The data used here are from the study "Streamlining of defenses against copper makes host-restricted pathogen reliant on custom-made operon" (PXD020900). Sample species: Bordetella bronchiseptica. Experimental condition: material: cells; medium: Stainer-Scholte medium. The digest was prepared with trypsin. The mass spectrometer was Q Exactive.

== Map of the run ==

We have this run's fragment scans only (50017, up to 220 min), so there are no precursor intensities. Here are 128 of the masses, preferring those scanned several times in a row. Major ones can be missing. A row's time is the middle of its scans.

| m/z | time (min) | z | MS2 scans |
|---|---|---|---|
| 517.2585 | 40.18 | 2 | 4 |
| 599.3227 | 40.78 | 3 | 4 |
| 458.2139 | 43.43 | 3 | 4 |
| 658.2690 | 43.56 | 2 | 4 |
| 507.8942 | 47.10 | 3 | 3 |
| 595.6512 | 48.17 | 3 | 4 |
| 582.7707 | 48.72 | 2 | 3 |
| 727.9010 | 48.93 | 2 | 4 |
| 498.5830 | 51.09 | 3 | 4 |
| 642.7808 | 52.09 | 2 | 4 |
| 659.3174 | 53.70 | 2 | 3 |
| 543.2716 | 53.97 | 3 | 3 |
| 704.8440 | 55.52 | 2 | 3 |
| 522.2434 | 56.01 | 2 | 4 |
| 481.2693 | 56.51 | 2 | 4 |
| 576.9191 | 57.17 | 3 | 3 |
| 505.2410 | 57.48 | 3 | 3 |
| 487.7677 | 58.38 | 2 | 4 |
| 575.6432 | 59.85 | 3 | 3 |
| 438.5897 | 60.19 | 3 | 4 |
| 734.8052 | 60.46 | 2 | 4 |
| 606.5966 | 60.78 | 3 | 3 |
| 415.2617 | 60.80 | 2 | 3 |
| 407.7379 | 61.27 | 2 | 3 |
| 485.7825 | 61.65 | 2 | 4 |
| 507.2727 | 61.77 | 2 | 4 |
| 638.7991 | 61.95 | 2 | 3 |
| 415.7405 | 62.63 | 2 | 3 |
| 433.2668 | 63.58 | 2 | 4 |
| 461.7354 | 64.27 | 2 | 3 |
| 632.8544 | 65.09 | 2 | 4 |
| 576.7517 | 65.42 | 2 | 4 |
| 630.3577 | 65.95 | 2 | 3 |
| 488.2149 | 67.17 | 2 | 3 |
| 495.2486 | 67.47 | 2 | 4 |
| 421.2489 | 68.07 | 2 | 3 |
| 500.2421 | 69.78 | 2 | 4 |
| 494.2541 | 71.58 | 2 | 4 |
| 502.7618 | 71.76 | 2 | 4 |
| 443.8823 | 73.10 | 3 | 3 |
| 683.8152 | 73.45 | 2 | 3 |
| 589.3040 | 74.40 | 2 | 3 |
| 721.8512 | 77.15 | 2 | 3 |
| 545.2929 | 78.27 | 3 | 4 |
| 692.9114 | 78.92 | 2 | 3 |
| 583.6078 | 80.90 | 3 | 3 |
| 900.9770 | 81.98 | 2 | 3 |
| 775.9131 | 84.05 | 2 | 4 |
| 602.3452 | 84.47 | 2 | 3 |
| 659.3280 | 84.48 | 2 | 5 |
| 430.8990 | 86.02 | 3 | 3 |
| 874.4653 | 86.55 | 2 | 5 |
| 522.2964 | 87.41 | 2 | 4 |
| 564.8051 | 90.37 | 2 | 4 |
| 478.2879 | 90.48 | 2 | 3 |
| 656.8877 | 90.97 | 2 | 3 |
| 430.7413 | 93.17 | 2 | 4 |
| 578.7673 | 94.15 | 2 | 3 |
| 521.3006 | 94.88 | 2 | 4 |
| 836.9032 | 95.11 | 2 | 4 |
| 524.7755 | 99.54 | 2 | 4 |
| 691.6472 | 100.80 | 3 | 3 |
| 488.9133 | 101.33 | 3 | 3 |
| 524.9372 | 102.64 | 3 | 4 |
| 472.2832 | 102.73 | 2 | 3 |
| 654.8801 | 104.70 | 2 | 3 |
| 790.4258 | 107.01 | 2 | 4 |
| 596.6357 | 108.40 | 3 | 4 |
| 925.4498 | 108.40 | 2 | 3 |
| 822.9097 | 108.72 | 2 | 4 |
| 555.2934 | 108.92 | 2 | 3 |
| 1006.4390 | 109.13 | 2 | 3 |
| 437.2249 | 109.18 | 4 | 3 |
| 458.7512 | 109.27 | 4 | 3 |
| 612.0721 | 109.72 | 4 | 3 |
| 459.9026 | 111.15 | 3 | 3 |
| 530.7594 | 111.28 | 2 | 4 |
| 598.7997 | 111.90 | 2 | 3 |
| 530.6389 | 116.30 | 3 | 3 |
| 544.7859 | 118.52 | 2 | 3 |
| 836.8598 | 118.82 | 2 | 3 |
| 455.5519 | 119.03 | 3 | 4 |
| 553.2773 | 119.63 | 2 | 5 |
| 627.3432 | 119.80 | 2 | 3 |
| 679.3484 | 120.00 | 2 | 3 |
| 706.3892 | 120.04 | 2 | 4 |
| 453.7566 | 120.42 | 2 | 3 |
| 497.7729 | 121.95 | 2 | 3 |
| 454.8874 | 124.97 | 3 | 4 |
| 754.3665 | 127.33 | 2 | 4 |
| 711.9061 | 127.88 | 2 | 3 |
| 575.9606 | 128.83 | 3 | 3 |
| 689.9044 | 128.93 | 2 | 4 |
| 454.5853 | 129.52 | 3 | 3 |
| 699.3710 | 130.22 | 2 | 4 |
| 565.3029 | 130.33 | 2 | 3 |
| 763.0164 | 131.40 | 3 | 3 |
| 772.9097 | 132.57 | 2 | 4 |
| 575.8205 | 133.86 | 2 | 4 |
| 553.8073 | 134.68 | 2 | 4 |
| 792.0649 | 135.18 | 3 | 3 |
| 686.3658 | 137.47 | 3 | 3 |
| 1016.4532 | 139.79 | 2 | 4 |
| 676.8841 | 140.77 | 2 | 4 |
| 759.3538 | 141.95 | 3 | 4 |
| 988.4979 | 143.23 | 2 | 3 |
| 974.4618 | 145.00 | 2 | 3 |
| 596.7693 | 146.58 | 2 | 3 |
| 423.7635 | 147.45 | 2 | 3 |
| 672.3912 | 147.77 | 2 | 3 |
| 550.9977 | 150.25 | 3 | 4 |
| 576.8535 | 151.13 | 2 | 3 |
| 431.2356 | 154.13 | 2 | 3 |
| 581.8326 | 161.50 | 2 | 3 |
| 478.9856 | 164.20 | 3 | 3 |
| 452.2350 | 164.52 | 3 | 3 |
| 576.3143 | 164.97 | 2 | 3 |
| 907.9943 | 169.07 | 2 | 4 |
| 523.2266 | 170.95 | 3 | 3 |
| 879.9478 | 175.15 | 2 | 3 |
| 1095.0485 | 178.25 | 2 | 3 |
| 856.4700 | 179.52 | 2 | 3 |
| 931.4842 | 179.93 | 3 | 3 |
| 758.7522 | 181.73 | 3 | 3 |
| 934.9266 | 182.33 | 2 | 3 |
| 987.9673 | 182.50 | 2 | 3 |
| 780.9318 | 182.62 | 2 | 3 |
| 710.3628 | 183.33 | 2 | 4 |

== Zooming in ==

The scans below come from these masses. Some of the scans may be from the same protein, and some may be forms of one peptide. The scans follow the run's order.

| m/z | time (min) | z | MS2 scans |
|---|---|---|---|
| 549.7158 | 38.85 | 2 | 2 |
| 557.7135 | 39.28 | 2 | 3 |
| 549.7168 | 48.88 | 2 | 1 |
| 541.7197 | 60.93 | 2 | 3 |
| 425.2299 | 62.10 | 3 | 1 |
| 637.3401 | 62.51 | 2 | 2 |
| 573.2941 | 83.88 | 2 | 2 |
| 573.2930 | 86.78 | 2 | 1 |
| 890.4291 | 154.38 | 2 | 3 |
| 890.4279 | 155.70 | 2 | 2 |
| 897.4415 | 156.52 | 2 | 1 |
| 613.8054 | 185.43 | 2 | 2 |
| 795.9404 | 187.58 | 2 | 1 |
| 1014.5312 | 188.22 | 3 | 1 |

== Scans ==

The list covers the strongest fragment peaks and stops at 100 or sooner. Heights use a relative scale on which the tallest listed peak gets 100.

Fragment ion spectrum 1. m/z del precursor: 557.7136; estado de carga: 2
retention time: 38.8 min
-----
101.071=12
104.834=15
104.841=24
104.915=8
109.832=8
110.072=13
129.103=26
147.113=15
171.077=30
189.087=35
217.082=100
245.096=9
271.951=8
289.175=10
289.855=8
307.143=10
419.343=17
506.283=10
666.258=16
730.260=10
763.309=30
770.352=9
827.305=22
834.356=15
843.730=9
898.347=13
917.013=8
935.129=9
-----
First choice: TDAPM[Oxidation]M[Oxidation]EC[Carbamidomethyl]K, 99%
Protein: Elongation factor Ts (tsf, Q7WJ93)
Peak annotations: 129.10 y1-18, 147.11 y1, 189.09 a2, 217.08 b2, 245.10 internal PM[Oxidation], 307.14 y2, 666.26 y5-64, 730.26 y5, 763.31 y6-64, 827.31 y6, 898.35 y7

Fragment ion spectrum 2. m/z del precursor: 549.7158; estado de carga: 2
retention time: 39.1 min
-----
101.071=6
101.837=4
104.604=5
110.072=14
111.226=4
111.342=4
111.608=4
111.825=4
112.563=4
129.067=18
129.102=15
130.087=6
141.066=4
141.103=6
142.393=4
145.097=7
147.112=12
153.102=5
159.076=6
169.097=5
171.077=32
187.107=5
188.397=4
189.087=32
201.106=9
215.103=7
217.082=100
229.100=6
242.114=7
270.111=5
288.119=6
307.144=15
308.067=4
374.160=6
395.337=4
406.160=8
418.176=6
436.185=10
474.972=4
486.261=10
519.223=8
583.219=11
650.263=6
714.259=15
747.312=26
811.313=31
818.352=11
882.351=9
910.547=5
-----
Against scan 1, the neutral mass is about 16.00 Da lighter. Recurring here: that scan's b2, y1 and y2. Shifted by that mass: that scan's y5 to 714.26, y6 to 811.31, y7 to 882.35.
First choice: TDAPMM[Oxidation]EC[Carbamidomethyl]K, 95%
Protein: Elongation factor Ts (tsf, Q7WJ93)
Peak annotations: 129.10 y1-18, 130.09 y1-17, 141.10 internal AP-28, 147.11 y1, 169.10 internal AP, 189.09 a2, 201.11 internal PM-28, 217.08 b2, 229.10 internal PM, 270.11 b3-18, 288.12 b3, 307.14 y2, 374.16 y6-64(2+), 406.16 y6(2+), 418.18 y3-18, 436.19 y3, 519.22 y4-64, 583.22 y4, 650.26 y5-64, 714.26 y5, 747.31 y6-64, 811.31 y6, 818.35 y7-64, 882.35 y7

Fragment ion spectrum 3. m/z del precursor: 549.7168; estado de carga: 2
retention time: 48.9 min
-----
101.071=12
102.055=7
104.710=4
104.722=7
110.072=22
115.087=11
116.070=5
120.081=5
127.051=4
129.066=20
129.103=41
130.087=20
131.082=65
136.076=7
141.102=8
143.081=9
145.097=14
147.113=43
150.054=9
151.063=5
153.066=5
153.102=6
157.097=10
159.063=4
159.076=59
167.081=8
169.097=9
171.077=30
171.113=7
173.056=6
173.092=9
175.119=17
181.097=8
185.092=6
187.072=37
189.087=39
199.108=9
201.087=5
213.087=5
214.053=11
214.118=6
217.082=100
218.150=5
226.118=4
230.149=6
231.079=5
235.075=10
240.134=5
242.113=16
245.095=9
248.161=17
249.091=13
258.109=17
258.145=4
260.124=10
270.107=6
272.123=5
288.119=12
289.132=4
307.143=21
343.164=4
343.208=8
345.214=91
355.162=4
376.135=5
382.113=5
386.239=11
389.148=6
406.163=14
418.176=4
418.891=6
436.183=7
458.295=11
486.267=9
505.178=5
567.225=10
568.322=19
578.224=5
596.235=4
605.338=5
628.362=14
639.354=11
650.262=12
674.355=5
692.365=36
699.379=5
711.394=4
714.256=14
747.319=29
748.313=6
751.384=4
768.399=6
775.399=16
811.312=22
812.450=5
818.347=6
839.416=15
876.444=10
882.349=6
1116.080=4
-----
The same precursor as scan 2, but 10 min later. A modification may sit on another residue here, which would move the fragments between the two sites. The peaks in common include that scan's b3, y1, y2, y3, y5, y6, y6(2+) and y7.
First choice: TDAPM[Oxidation]MEC[Carbamidomethyl]K, 95%
Protein: Elongation factor Ts (tsf, Q7WJ93)
Peak annotations: 102.06 imm. E, 129.10 y1-18, 130.09 y1-17, 147.11 y1, 189.09 a2, 217.08 b2, 260.12 a3, 270.11 b3-18, 288.12 b3, 289.13 y2-18, 307.14 y2, 376.14 internal PM[Oxidation]M, 406.16 y6(2+), 418.18 y3-18, 436.18 y3, 505.18 internal PM[Oxidation]ME, 567.23 y4, 650.26 y5-64, 714.26 y5, 747.32 y6-64, 811.31 y6, 818.35 y7-64, 882.35 y7
Probably co-isolated: DAAAEAPQPAR (2+, m/z 548.77): 175.12 y1, 187.07 b2, 258.11 b3, 343.21 y3, 568.32 y5, 639.35 y6, 768.40 y7

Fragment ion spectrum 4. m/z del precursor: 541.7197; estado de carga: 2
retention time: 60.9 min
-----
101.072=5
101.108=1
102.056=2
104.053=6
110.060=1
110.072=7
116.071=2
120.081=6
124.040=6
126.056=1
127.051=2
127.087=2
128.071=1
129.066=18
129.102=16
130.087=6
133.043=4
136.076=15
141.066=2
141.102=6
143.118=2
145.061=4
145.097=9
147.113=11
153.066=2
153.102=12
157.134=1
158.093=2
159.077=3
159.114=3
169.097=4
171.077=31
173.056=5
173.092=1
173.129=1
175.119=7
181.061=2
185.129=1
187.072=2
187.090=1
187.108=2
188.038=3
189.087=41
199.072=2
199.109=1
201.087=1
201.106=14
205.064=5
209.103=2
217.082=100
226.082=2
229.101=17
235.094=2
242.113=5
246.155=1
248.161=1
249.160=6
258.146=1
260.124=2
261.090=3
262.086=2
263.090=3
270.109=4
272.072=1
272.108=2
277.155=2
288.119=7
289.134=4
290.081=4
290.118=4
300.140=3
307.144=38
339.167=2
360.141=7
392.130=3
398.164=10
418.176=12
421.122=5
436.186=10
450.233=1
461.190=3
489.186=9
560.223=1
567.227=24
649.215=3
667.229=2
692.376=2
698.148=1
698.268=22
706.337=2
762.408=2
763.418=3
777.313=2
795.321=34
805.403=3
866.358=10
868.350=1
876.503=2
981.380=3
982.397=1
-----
Against scan 2, this peptide measures about 15.99 Da lighter. The peaks in common include scan 2's b2, b3, y1, y2 and y3. Moved by the same mass, divided by the ion's charge: that scan's y4 to 567.23, y5 to 698.27, y6 to 795.32, y6(2+) to 398.16, y7 to 866.36.
First choice: TDAPMMEC[Carbamidomethyl]K, 99%
Protein: Elongation factor Ts (tsf, Q7WJ93)
Peak annotations: 101.11 imm. K, 102.06 imm. E, 104.05 imm. M, 129.10 y1-18, 130.09 y1-17, 133.04 imm. C(cam), 141.10 internal AP-28, 147.11 y1, 159.08 internal DA-28, 169.10 internal AP, 187.07 internal DA, 189.09 a2, 199.07 b2-18, 201.11 internal PM-28, 217.08 b2, 229.10 internal PM, 235.09 internal MM-28, 260.12 a3, 261.09 internal ME, 262.09 internal EC[Carbamidomethyl]-28, 263.09 internal MM, 270.11 b3-18, 272.07 internal EC[Carbamidomethyl]-18, 288.12 b3, 289.13 y2-18, 290.08 internal EC[Carbamidomethyl], 290.12 y2-17, 300.14 internal APM, 307.14 y2, 360.14 internal PMM, 392.13 internal MME, 398.16 y6(2+), 418.18 y3-18, 421.12 internal MEC[Carbamidomethyl], 436.19 y3, 489.19 internal PMME, 567.23 y4, 649.22 internal PMMEC[Carbamidomethyl], 698.27 y5, 777.31 y6-18, 795.32 y6, 866.36 y7, 981.38 y8

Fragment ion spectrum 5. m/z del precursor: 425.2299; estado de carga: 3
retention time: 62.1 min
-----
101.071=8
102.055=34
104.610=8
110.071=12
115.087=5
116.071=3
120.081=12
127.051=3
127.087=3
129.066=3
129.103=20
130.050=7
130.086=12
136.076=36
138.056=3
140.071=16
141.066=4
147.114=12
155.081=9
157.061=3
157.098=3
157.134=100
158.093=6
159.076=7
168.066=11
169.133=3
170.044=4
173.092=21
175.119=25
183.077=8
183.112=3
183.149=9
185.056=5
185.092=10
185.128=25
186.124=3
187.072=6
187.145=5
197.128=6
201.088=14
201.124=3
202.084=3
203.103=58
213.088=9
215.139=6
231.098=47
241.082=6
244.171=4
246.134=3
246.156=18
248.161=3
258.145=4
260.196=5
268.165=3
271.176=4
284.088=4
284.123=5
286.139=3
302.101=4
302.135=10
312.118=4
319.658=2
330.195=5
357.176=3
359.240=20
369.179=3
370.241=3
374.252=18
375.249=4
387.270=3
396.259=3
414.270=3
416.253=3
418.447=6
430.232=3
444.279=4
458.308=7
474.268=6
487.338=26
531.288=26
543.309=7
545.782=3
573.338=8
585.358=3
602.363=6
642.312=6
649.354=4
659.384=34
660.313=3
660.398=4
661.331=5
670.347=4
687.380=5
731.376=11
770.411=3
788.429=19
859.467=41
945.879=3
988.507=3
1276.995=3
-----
First choice: unidentified

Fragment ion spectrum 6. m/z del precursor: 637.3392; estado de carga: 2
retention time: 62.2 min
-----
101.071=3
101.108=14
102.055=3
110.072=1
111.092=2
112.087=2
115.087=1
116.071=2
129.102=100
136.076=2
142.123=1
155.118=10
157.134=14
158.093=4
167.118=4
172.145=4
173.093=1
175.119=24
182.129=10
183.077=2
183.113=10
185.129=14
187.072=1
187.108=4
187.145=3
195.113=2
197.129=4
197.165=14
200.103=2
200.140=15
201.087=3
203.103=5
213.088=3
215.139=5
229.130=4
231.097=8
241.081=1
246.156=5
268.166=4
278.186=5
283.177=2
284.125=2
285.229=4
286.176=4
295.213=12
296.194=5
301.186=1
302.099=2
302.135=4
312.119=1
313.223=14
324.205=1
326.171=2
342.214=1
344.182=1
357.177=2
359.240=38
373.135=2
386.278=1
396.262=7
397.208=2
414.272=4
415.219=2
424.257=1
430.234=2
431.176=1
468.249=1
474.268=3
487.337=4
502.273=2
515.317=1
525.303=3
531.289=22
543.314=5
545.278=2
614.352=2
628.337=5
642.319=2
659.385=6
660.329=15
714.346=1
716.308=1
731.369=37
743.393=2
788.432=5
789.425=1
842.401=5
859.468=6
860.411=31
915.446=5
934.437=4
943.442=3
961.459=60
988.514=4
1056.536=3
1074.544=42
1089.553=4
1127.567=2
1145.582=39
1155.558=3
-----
First choice: KALTEAEGDLAR, 99%
Protein: Elongation factor Ts (tsf, Q7WJ93)
Peak annotations: 101.11 a1, 102.06 imm. E, 112.09 imm. R-17, 157.13 internal AL-28, 158.09 y1-17, 172.15 a2, 173.09 internal EA-28, 175.12 y1, 182.13 b2-18, 183.08 internal EA-18, 183.11 b2-17, 185.13 internal AL, 187.07 internal EG, 187.15 internal LT-28, 197.13 internal LT-18, 200.14 b2, 201.09 internal EA, 203.10 internal TE-28, 213.09 internal TE-18, 215.14 internal LT, 229.13 y2-17, 231.10 internal TE, 246.16 y2, 268.17 internal ALT-18, 284.13 internal TEA-18, 285.23 a3, 286.18 internal ALT, 295.21 b3-18, 296.19 b3-17, 302.10 internal EGD, 302.14 internal TEA, 313.22 b3, 326.17 internal LTE-18, 342.21 y3-17, 344.18 internal LTE, 357.18 internal GDLA, 359.24 y3, 373.14 internal AEGD, 386.28 a4, 396.26 b4-18, 414.27 b4, 415.22 internal ALTE, 431.18 internal TEAE, 474.27 y4, 515.32 a5, 525.30 b5-18, 531.29 y5, 543.31 b5, 614.35 b6, 628.34 precursor-18(2+), 642.32 y6-18, 660.33 y6, 714.35 y7-17, 731.37 y7, 743.39 b7, 842.40 y8-18, 860.41 y8, 915.45 b9, 943.44 y9-18, 961.46 y9, 1056.54 y10-18, 1074.54 y10, 1127.57 y11-18, 1145.58 y11

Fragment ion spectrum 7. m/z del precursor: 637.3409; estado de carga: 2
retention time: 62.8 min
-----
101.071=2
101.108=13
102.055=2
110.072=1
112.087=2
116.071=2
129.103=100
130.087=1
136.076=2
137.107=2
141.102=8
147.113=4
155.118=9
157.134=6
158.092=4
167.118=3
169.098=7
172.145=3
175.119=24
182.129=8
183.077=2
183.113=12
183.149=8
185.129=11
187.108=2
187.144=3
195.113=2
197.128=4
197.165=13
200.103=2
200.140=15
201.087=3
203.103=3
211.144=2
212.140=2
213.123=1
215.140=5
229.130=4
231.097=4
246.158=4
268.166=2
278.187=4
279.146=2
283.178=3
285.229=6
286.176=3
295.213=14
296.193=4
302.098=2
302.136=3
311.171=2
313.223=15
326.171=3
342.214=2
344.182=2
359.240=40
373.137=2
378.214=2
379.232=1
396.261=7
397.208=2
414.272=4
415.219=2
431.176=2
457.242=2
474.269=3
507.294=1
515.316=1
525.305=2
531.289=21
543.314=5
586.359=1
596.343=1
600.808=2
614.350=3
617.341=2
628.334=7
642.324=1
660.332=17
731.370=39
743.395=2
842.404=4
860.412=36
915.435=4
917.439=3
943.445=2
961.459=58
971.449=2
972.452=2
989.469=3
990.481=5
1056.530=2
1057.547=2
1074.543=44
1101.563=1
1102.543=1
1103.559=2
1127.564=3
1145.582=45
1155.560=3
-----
Same precursor as scan 6. Recurring here: that scan's y4, y5, y6, y7, y8, y9, y10 and y11.
First choice: KALTEAEGDLAR, 99%
Protein: Elongation factor Ts (tsf, Q7WJ93)
Peak annotations: 101.11 a1, 102.06 imm. E, 112.09 imm. R-17, 157.13 internal AL-28, 158.09 y1-17, 172.15 a2, 175.12 y1, 182.13 b2-18, 183.08 internal EA-18, 183.11 b2-17, 185.13 internal AL, 187.14 internal LT-28, 197.13 internal LT-18, 200.14 b2, 201.09 internal EA, 203.10 internal TE-28, 215.14 internal LT, 229.13 y2-17, 231.10 internal TE, 246.16 y2, 268.17 internal ALT-18, 285.23 a3, 286.18 internal ALT, 295.21 b3-18, 296.19 b3-17, 302.10 internal EGD, 302.14 internal TEA, 313.22 b3, 326.17 internal LTE-18, 342.21 y3-17, 344.18 internal LTE, 359.24 y3, 373.14 internal AEGD, 396.26 b4-18, 414.27 b4, 415.22 internal ALTE, 431.18 internal TEAE, 457.24 y4-17, 474.27 y4, 515.32 a5, 525.31 b5-18, 531.29 y5, 543.31 b5, 586.36 a6, 596.34 b6-18, 614.35 b6, 628.33 precursor-18(2+), 642.32 y6-18, 660.33 y6, 731.37 y7, 743.40 b7, 842.40 y8-18, 860.41 y8, 915.44 b9, 943.45 y9-18, 961.46 y9, 1056.53 y10-18, 1074.54 y10, 1127.56 y11-18, 1145.58 y11

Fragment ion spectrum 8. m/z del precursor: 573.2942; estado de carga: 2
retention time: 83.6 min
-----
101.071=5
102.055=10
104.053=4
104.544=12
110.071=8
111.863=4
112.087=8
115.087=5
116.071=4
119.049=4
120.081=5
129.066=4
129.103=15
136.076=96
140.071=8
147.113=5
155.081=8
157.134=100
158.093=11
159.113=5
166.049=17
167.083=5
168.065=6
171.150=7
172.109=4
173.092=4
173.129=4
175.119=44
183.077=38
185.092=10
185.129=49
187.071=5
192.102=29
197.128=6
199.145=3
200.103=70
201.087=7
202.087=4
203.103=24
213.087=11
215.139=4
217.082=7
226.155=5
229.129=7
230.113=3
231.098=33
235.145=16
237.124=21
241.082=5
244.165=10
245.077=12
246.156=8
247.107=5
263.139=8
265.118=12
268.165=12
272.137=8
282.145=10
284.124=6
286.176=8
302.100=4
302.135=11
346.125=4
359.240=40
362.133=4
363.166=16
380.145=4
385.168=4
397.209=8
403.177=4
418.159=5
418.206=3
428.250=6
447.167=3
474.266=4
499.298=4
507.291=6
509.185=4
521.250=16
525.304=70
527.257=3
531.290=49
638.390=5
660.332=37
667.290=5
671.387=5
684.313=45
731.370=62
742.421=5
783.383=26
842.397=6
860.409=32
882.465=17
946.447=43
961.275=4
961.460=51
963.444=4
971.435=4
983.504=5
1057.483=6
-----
Against scan 6, the neutral mass is about 128.09 Da lighter. Recurring here: scan 6's y2, y3, y4, y5, y6, y7, y8 and y9. Moved by the same mass: scan 6's b3 to 185.13 (b2 here), b4 to 286.18 (b3 here).
First choice: ALTEAEGDLAR, 99%
Protein: Elongation factor Ts (tsf, Q7WJ93)
Peak annotations: 102.06 imm. E, 112.09 imm. R-17, 157.13 a2, 158.09 y1-17, 175.12 y1, 185.13 b2, 229.13 y2-17, 246.16 y2, 268.17 b3-18, 284.12 internal TEA-18, 286.18 b3, 302.10 internal EGD, 302.14 internal TEA, 359.24 y3, 397.21 b4-18, 474.27 y4, 531.29 y5, 660.33 y6, 731.37 y7, 842.40 y8-18, 860.41 y8, 961.46 y9
Probably co-isolated: AQYVYTMNR (2+, m/z 573.27): 200.10 b2, 363.17 b3, 521.25 y4, 684.31 y5, 783.38 y6, 946.45 y7, 971.44 b8

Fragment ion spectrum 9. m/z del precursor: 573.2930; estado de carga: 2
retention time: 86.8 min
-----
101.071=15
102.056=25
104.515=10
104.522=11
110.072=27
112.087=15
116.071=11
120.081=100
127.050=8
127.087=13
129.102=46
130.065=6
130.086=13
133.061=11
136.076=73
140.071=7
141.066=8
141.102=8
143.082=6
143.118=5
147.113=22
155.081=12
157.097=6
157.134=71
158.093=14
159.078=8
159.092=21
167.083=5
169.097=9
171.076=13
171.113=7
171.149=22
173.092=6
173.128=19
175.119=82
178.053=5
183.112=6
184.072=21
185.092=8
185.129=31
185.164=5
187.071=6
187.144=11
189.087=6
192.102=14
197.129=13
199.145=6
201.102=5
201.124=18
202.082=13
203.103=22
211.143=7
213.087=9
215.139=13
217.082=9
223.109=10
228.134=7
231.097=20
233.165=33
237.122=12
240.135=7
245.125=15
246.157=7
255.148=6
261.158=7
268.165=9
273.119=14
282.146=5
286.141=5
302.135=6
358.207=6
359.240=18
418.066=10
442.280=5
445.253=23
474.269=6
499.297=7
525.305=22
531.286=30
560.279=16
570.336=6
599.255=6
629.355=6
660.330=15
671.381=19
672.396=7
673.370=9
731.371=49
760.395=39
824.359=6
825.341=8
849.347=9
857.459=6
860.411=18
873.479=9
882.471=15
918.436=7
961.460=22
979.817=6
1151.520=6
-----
Same precursor as scan 8, but 3 min later. Shared peaks include that scan's y2, y3, y4, y5, y6, y7, y8 and y9.
First choice: ALTEAEGDLAR, 99%
Protein: Elongation factor Ts (tsf, Q7WJ93)
Peak annotations: 102.06 imm. E, 112.09 imm. R-17, 157.13 a2, 158.09 y1-17, 175.12 y1, 185.13 b2, 246.16 y2, 268.17 b3-18, 286.14 internal GDL, 302.14 internal TEA, 359.24 y3, 474.27 y4, 531.29 y5, 660.33 y6, 731.37 y7, 860.41 y8, 961.46 y9

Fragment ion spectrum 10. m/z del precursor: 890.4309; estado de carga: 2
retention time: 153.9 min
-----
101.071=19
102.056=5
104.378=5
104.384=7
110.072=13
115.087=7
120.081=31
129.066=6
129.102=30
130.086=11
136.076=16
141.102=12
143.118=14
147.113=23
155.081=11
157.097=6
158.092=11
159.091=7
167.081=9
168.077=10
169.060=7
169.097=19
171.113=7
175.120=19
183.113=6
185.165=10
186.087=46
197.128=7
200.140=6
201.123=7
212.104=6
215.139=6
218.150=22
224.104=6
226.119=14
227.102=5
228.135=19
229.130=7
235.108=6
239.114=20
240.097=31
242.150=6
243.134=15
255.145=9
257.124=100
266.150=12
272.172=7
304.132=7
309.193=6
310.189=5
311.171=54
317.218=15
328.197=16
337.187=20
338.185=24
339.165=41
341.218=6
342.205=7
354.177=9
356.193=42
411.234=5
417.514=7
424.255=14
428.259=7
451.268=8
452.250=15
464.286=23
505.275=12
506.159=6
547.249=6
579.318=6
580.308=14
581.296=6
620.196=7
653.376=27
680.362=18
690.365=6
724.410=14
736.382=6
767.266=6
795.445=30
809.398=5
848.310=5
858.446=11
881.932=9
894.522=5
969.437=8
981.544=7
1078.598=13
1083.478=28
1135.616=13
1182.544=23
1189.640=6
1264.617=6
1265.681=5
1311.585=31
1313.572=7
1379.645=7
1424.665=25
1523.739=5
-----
First choice: QGAVIEVNC[Carbamidomethyl]ETDFVAK, 99%
Protein: Elongation factor Ts (tsf, Q7WJ93)
Peak annotations: 101.07 a1, 102.06 imm. E, 120.08 imm. F, 129.07 internal GA, 129.10 y1-18, 130.09 y1-17, 143.12 internal AV-28, 147.11 y1, 158.09 a2, 168.08 b2-18, 169.06 b2-17, 171.11 internal AV, 186.09 b2, 200.14 y2-18, 201.12 y2-17, 215.14 internal IE-28, 218.15 y2, 228.14 internal GAV, 229.13 a3, 239.11 b3-18, 240.10 b3-17, 243.13 internal IE, 257.12 b3, 317.22 y3, 328.20 a4, 338.19 b4-18, 339.17 b4-17, 341.22 internal GAVI, 356.19 b4, 451.27 b5-18, 452.25 b5-17, 464.29 y4, 579.32 y5, 580.31 b6-18, 581.30 b6-17, 680.36 y6, 809.40 y7, 969.44 y8, 1083.48 y9, 1182.54 y10, 1311.59 y11, 1424.67 y12, 1523.74 y13

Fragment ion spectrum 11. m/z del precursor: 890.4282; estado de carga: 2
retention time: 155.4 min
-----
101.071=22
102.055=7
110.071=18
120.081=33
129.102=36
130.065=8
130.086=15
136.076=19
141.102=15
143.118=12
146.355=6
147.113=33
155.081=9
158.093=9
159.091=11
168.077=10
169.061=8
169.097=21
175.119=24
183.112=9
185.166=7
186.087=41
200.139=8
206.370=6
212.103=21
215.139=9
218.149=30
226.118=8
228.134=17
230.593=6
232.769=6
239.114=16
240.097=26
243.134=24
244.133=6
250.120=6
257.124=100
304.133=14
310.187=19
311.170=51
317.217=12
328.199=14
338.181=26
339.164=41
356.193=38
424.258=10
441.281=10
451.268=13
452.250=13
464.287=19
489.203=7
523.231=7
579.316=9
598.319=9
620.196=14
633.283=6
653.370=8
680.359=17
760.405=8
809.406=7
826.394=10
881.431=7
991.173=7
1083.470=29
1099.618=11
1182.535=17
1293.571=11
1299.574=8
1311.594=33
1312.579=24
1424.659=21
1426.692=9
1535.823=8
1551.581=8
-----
The same precursor as scan 10, but 2 min later. The peaks in common include scan 10's y4, y5, y6, y7, y9, y10, y11 and y12.
First choice: QGAVIEVNC[Carbamidomethyl]ETDFVAK, 99%
Protein: Elongation factor Ts (tsf, Q7WJ93)
Peak annotations: 101.07 a1, 102.06 imm. E, 120.08 imm. F, 129.10 y1-18, 130.09 y1-17, 147.11 y1, 158.09 a2, 168.08 b2-18, 169.06 b2-17, 186.09 b2, 200.14 y2-18, 215.14 internal IE-28, 218.15 y2, 228.13 internal GAV, 239.11 b3-18, 240.10 b3-17, 243.13 internal IE, 257.12 b3, 317.22 y3, 328.20 a4, 338.18 b4-18, 339.16 b4-17, 356.19 b4, 451.27 b5-18, 452.25 b5-17, 464.29 y4, 579.32 y5, 598.32 b6, 680.36 y6, 809.41 y7, 826.39 y15(2+), 881.43 precursor-18(2+), 1083.47 y9, 1182.54 y10, 1293.57 y11-18, 1299.57 b12-17, 1311.59 y11, 1424.66 y12

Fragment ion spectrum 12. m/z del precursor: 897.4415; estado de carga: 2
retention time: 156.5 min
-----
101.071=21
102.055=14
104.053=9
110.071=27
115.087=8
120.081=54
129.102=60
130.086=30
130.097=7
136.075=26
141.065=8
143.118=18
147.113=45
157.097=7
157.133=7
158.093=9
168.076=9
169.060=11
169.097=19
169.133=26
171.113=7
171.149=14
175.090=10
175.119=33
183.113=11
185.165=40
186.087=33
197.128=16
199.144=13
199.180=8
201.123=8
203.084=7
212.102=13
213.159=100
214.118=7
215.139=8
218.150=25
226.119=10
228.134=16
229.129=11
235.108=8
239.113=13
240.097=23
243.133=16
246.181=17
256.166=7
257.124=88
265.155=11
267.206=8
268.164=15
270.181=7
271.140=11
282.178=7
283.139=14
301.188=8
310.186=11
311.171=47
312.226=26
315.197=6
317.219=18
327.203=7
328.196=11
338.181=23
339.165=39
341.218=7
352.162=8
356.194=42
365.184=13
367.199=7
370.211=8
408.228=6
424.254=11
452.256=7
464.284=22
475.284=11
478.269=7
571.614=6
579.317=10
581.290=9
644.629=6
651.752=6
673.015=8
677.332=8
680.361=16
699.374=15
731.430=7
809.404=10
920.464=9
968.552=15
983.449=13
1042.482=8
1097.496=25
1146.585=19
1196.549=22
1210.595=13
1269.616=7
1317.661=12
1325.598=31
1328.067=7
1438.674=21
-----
Compared with scan 10, the neutral mass is about 14.02 Da heavier. Recurring here: scan 10's b4, y1, y2, y3, y4, y5, y6 and y7. Moved by the same mass: scan 10's y8 to 983.45, y9 to 1097.50, y10 to 1196.55, y11 to 1325.60, y12 to 1438.67.
First choice: QGAVIEVNC[Propionamide]ETDFVAK, 90%
Protein: Elongation factor Ts (tsf, Q7WJ93)
Peak annotations: 101.07 a1, 102.06 imm. E, 120.08 imm. F, 129.10 y1-18, 130.09 y1-17, 143.12 internal AV-28, 147.11 y1, 158.09 a2, 168.08 b2-18, 169.06 b2-17, 171.11 internal AV, 185.17 internal VI-28, 186.09 b2, 201.12 y2-17, 213.16 internal VI, 214.12 internal VN, 215.14 internal IE-28, 218.15 y2, 228.13 internal GAV, 229.13 a3, 239.11 b3-18, 240.10 b3-17, 243.13 internal IE, 257.12 b3, 317.22 y3, 328.20 a4, 338.18 b4-18, 339.17 b4-17, 341.22 internal GAVI, 356.19 b4, 452.26 b5-17, 464.28 y4, 579.32 y5, 581.29 b6-17, 680.36 y6, 809.40 y7, 983.45 y8, 1097.50 y9, 1196.55 y10, 1325.60 y11, 1438.67 y12

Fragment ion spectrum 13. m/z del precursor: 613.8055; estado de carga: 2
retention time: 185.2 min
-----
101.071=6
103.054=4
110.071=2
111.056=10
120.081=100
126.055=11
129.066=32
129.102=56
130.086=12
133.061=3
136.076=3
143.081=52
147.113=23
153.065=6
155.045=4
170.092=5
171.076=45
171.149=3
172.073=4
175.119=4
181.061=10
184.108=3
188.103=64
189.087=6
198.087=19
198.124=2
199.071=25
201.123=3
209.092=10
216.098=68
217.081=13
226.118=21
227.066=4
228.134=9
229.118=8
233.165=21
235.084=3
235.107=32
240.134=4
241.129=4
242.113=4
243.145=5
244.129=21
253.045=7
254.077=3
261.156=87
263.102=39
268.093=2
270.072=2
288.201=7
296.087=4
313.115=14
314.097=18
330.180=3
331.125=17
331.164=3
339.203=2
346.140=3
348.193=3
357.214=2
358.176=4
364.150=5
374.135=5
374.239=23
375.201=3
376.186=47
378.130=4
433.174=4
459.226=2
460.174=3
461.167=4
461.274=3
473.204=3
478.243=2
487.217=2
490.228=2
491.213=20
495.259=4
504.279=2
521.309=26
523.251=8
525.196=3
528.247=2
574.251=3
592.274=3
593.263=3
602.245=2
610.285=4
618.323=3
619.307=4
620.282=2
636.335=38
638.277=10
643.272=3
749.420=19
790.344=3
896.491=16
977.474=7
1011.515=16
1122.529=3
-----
First choice: NTDFIDFINK, 99%
Protein: Elongation factor Ts (tsf, Q7WJ93)
Peak annotations: 120.08 imm. F, 129.10 y1-18, 130.09 y1-17, 147.11 y1, 188.10 a2, 189.09 internal TD-28, 198.09 b2-18, 199.07 b2-17, 201.12 internal ID-28, 216.10 b2, 217.08 internal TD, 228.13 internal IN, 229.12 internal ID, 235.11 internal DF-28, 243.15 y2-18, 244.13 y2-17, 261.16 y2, 263.10 internal DF, 313.12 b3-18, 314.10 b3-17, 331.13 b3, 346.14 internal TDF-18, 357.21 y3-17, 364.15 internal TDF, 374.24 y3, 375.20 internal FIN, 376.19 internal DFI, 461.17 b4-17, 490.23 internal DFIN, 491.21 internal DFID, 504.28 y4-17, 521.31 y4, 523.25 internal FIDF, 574.25 b5-17, 618.32 y5-18, 619.31 y5-17, 636.34 y5, 749.42 y6, 896.49 y7, 1011.52 y8

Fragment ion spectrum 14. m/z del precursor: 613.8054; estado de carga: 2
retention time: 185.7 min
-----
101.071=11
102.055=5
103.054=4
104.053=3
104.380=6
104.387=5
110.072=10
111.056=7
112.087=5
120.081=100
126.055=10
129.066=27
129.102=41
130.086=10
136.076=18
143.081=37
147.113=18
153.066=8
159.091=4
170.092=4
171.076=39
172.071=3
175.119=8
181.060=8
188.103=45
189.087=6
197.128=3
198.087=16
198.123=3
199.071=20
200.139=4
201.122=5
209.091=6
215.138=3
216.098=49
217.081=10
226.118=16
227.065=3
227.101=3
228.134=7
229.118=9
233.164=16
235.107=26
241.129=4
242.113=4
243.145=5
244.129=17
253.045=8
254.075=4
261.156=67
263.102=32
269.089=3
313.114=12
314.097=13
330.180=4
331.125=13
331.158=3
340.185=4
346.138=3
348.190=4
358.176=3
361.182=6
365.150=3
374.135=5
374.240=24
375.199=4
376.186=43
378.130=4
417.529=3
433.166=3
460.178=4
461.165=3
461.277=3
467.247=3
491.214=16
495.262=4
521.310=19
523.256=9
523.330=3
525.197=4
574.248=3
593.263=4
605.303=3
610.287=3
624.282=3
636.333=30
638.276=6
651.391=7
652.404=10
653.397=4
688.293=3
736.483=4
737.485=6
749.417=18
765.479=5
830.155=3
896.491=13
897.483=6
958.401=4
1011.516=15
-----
Same precursor as scan 13. Recurring here: that scan's y1, y2, y3, y4, y5, y6, y7 and y8.
First choice: NTDFIDFINK, 99%
Protein: Elongation factor Ts (tsf, Q7WJ93)
Peak annotations: 120.08 imm. F, 129.10 y1-18, 130.09 y1-17, 147.11 y1, 188.10 a2, 189.09 internal TD-28, 198.09 b2-18, 199.07 b2-17, 200.14 internal IN-28, 201.12 internal ID-28, 216.10 b2, 217.08 internal TD, 228.13 internal IN, 229.12 internal ID, 235.11 internal DF-28, 243.15 y2-18, 244.13 y2-17, 261.16 y2, 263.10 internal DF, 313.11 b3-18, 314.10 b3-17, 331.13 b3, 374.24 y3, 376.19 internal DFI, 460.18 b4-18, 461.17 b4-17, 491.21 internal DFID, 521.31 y4, 523.26 internal FIDF, 574.25 b5-17, 636.33 y5, 688.29 b6-18, 749.42 y6, 896.49 y7, 1011.52 y8

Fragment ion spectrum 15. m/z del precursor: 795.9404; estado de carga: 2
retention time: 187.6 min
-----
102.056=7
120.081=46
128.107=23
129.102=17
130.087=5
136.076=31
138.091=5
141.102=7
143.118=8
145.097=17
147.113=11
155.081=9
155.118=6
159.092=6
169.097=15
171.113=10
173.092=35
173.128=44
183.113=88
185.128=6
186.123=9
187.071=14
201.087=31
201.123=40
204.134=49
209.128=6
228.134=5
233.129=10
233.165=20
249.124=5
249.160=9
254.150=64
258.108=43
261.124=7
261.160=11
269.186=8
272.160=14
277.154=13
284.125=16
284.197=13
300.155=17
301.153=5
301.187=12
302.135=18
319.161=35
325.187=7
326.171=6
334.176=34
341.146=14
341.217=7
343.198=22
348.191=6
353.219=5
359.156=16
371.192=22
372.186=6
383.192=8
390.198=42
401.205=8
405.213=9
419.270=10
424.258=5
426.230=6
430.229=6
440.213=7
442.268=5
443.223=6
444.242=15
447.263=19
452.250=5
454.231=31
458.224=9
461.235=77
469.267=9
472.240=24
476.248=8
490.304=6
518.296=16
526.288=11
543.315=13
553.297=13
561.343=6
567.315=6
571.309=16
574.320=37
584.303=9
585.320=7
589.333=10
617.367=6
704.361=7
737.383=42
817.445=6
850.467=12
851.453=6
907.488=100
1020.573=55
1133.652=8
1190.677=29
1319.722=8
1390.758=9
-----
First choice: VTAEGLIGLYIAADGK, 99%
Protein: Elongation factor Ts (tsf, Q7WJ93)
Peak annotations: 102.06 imm. E, 129.10 y1-18, 130.09 y1-17, 136.08 imm. Y, 143.12 internal GL-28, 145.10 internal TA-28, 147.11 y1, 155.08 internal TA-18, 171.11 internal GL, 173.09 internal TA, 173.13 a2, 183.11 b2-18, 185.13 internal IA, 186.12 y2-18, 187.07 internal EG, 201.09 internal AE, 201.12 b2, 204.13 y2, 249.16 internal LY-28, 254.15 b3-18, 258.11 internal AEG, 272.16 b3, 277.15 internal LY, 284.20 internal GLI, 300.16 internal EGL, 301.15 y3-18, 302.14 y3-17, 319.16 y3, 334.18 internal GLY, 341.22 internal GLIG, 348.19 internal YIA, 359.16 internal TAEG, 371.19 internal AEGL, 372.19 y4-18, 383.19 b4-18, 390.20 y4, 401.21 b4, 430.23 a5, 440.21 b5-18, 443.22 y5-18, 447.26 internal IGLY, 458.22 b5, 461.24 y5, 543.32 a6, 553.30 b6-18, 571.31 b6, 574.32 y6, 737.38 y7, 850.47 y8, 907.49 y9, 1020.57 y10, 1133.65 y11, 1190.68 y12, 1319.72 y13, 1390.76 y14

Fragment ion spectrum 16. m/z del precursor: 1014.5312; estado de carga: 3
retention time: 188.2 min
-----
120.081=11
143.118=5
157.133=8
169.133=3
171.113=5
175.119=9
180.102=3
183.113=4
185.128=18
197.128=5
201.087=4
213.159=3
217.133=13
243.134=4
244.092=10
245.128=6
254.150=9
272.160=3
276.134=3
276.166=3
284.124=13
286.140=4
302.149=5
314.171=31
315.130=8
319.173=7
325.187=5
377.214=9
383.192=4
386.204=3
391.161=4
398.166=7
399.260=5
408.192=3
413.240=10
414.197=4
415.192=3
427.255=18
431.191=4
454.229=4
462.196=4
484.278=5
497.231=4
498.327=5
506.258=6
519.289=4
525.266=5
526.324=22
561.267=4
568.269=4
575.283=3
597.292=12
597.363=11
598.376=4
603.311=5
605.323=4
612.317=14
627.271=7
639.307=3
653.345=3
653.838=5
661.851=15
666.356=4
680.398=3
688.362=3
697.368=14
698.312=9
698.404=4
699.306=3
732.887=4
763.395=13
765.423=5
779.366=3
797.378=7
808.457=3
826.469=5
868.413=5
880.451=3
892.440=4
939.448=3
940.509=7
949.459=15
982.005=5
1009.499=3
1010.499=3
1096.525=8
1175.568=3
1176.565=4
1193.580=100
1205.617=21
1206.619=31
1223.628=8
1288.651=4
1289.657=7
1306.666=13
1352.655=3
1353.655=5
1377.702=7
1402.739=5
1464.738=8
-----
First choice: LAELVATQNPADVAALSALPFGEGTVETTR, 99%
Protein: Elongation factor Ts (tsf, Q7WJ93)
Peak annotations: 120.08 imm. F, 143.12 internal VA-28, 157.13 a2, 171.11 internal VA, 175.12 y1, 185.13 b2, 201.09 internal AE, 213.16 internal LV, 217.13 internal PF-28, 243.13 internal EL, 244.09 internal GEG, 245.13 internal PF, 254.15 internal VAT-18, 272.16 internal VAT, 276.17 y2, 284.12 internal PAD, 286.14 internal ADV, 302.15 internal PFG, 314.17 b3, 377.21 y3, 383.19 internal PADV, 391.16 internal FGEG, 398.17 internal NPAD, 399.26 a4, 413.24 internal AELV, 415.19 internal ATQN, 427.26 b4, 431.19 internal PFGE, 454.23 internal PADVA, 498.33 a5, 506.26 y4, 525.27 internal PADVAA, 526.32 b5, 597.29 y11(2+), 597.36 b6, 605.32 y5, 653.84 y12(2+), 680.40 b7-18, 688.36 y6-18, 698.40 b7, 763.40 y7, 808.46 b8-18, 826.47 b8, 892.44 y8, 940.51 b9, 949.46 y9, 1096.53 y10, 1175.57 y11-18, 1176.57 y11-17, 1193.58 y11, 1205.62 b12-18, 1206.62 b12-18+i, 1223.63 b12, 1288.65 y12-18, 1306.67 y12, 1377.70 y13, 1464.74 y14

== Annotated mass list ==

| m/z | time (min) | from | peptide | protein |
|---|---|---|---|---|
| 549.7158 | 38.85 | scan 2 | TDAPMM[Oxidation]EC[Carbamidomethyl]K | tsf |
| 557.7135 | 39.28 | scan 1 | TDAPM[Oxidation]M[Oxidation]EC[Carbamidomethyl]K | tsf |
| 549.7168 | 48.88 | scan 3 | TDAPM[Oxidation]MEC[Carbamidomethyl]K | tsf |
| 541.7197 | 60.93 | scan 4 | TDAPMMEC[Carbamidomethyl]K | tsf |
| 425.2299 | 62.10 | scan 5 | no label | - |
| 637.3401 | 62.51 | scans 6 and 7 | KALTEAEGDLAR | tsf |
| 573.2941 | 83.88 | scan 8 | ALTEAEGDLAR | tsf |
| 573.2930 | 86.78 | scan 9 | ALTEAEGDLAR | tsf |
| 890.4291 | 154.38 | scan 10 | QGAVIEVNC[Carbamidomethyl]ETDFVAK | tsf |
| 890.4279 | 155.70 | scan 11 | QGAVIEVNC[Carbamidomethyl]ETDFVAK | tsf |
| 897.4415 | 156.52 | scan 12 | QGAVIEVNC[Propionamide]ETDFVAK | tsf |
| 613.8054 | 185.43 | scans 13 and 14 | NTDFIDFINK | tsf |
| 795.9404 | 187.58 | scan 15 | VTAEGLIGLYIAADGK | tsf |
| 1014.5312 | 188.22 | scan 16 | LAELVATQNPADVAALSALPFGEGTVETTR | tsf |

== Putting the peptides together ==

- Scans 1, 2, 3, 4, 6, 7, 8, 9, 10, 11, 12, 13, 14, 15 and 16: 7 peptides of Elongation factor Ts (tsf, Q7WJ93). These scans cover residues 16-36 and 56-127 of its 292 residues.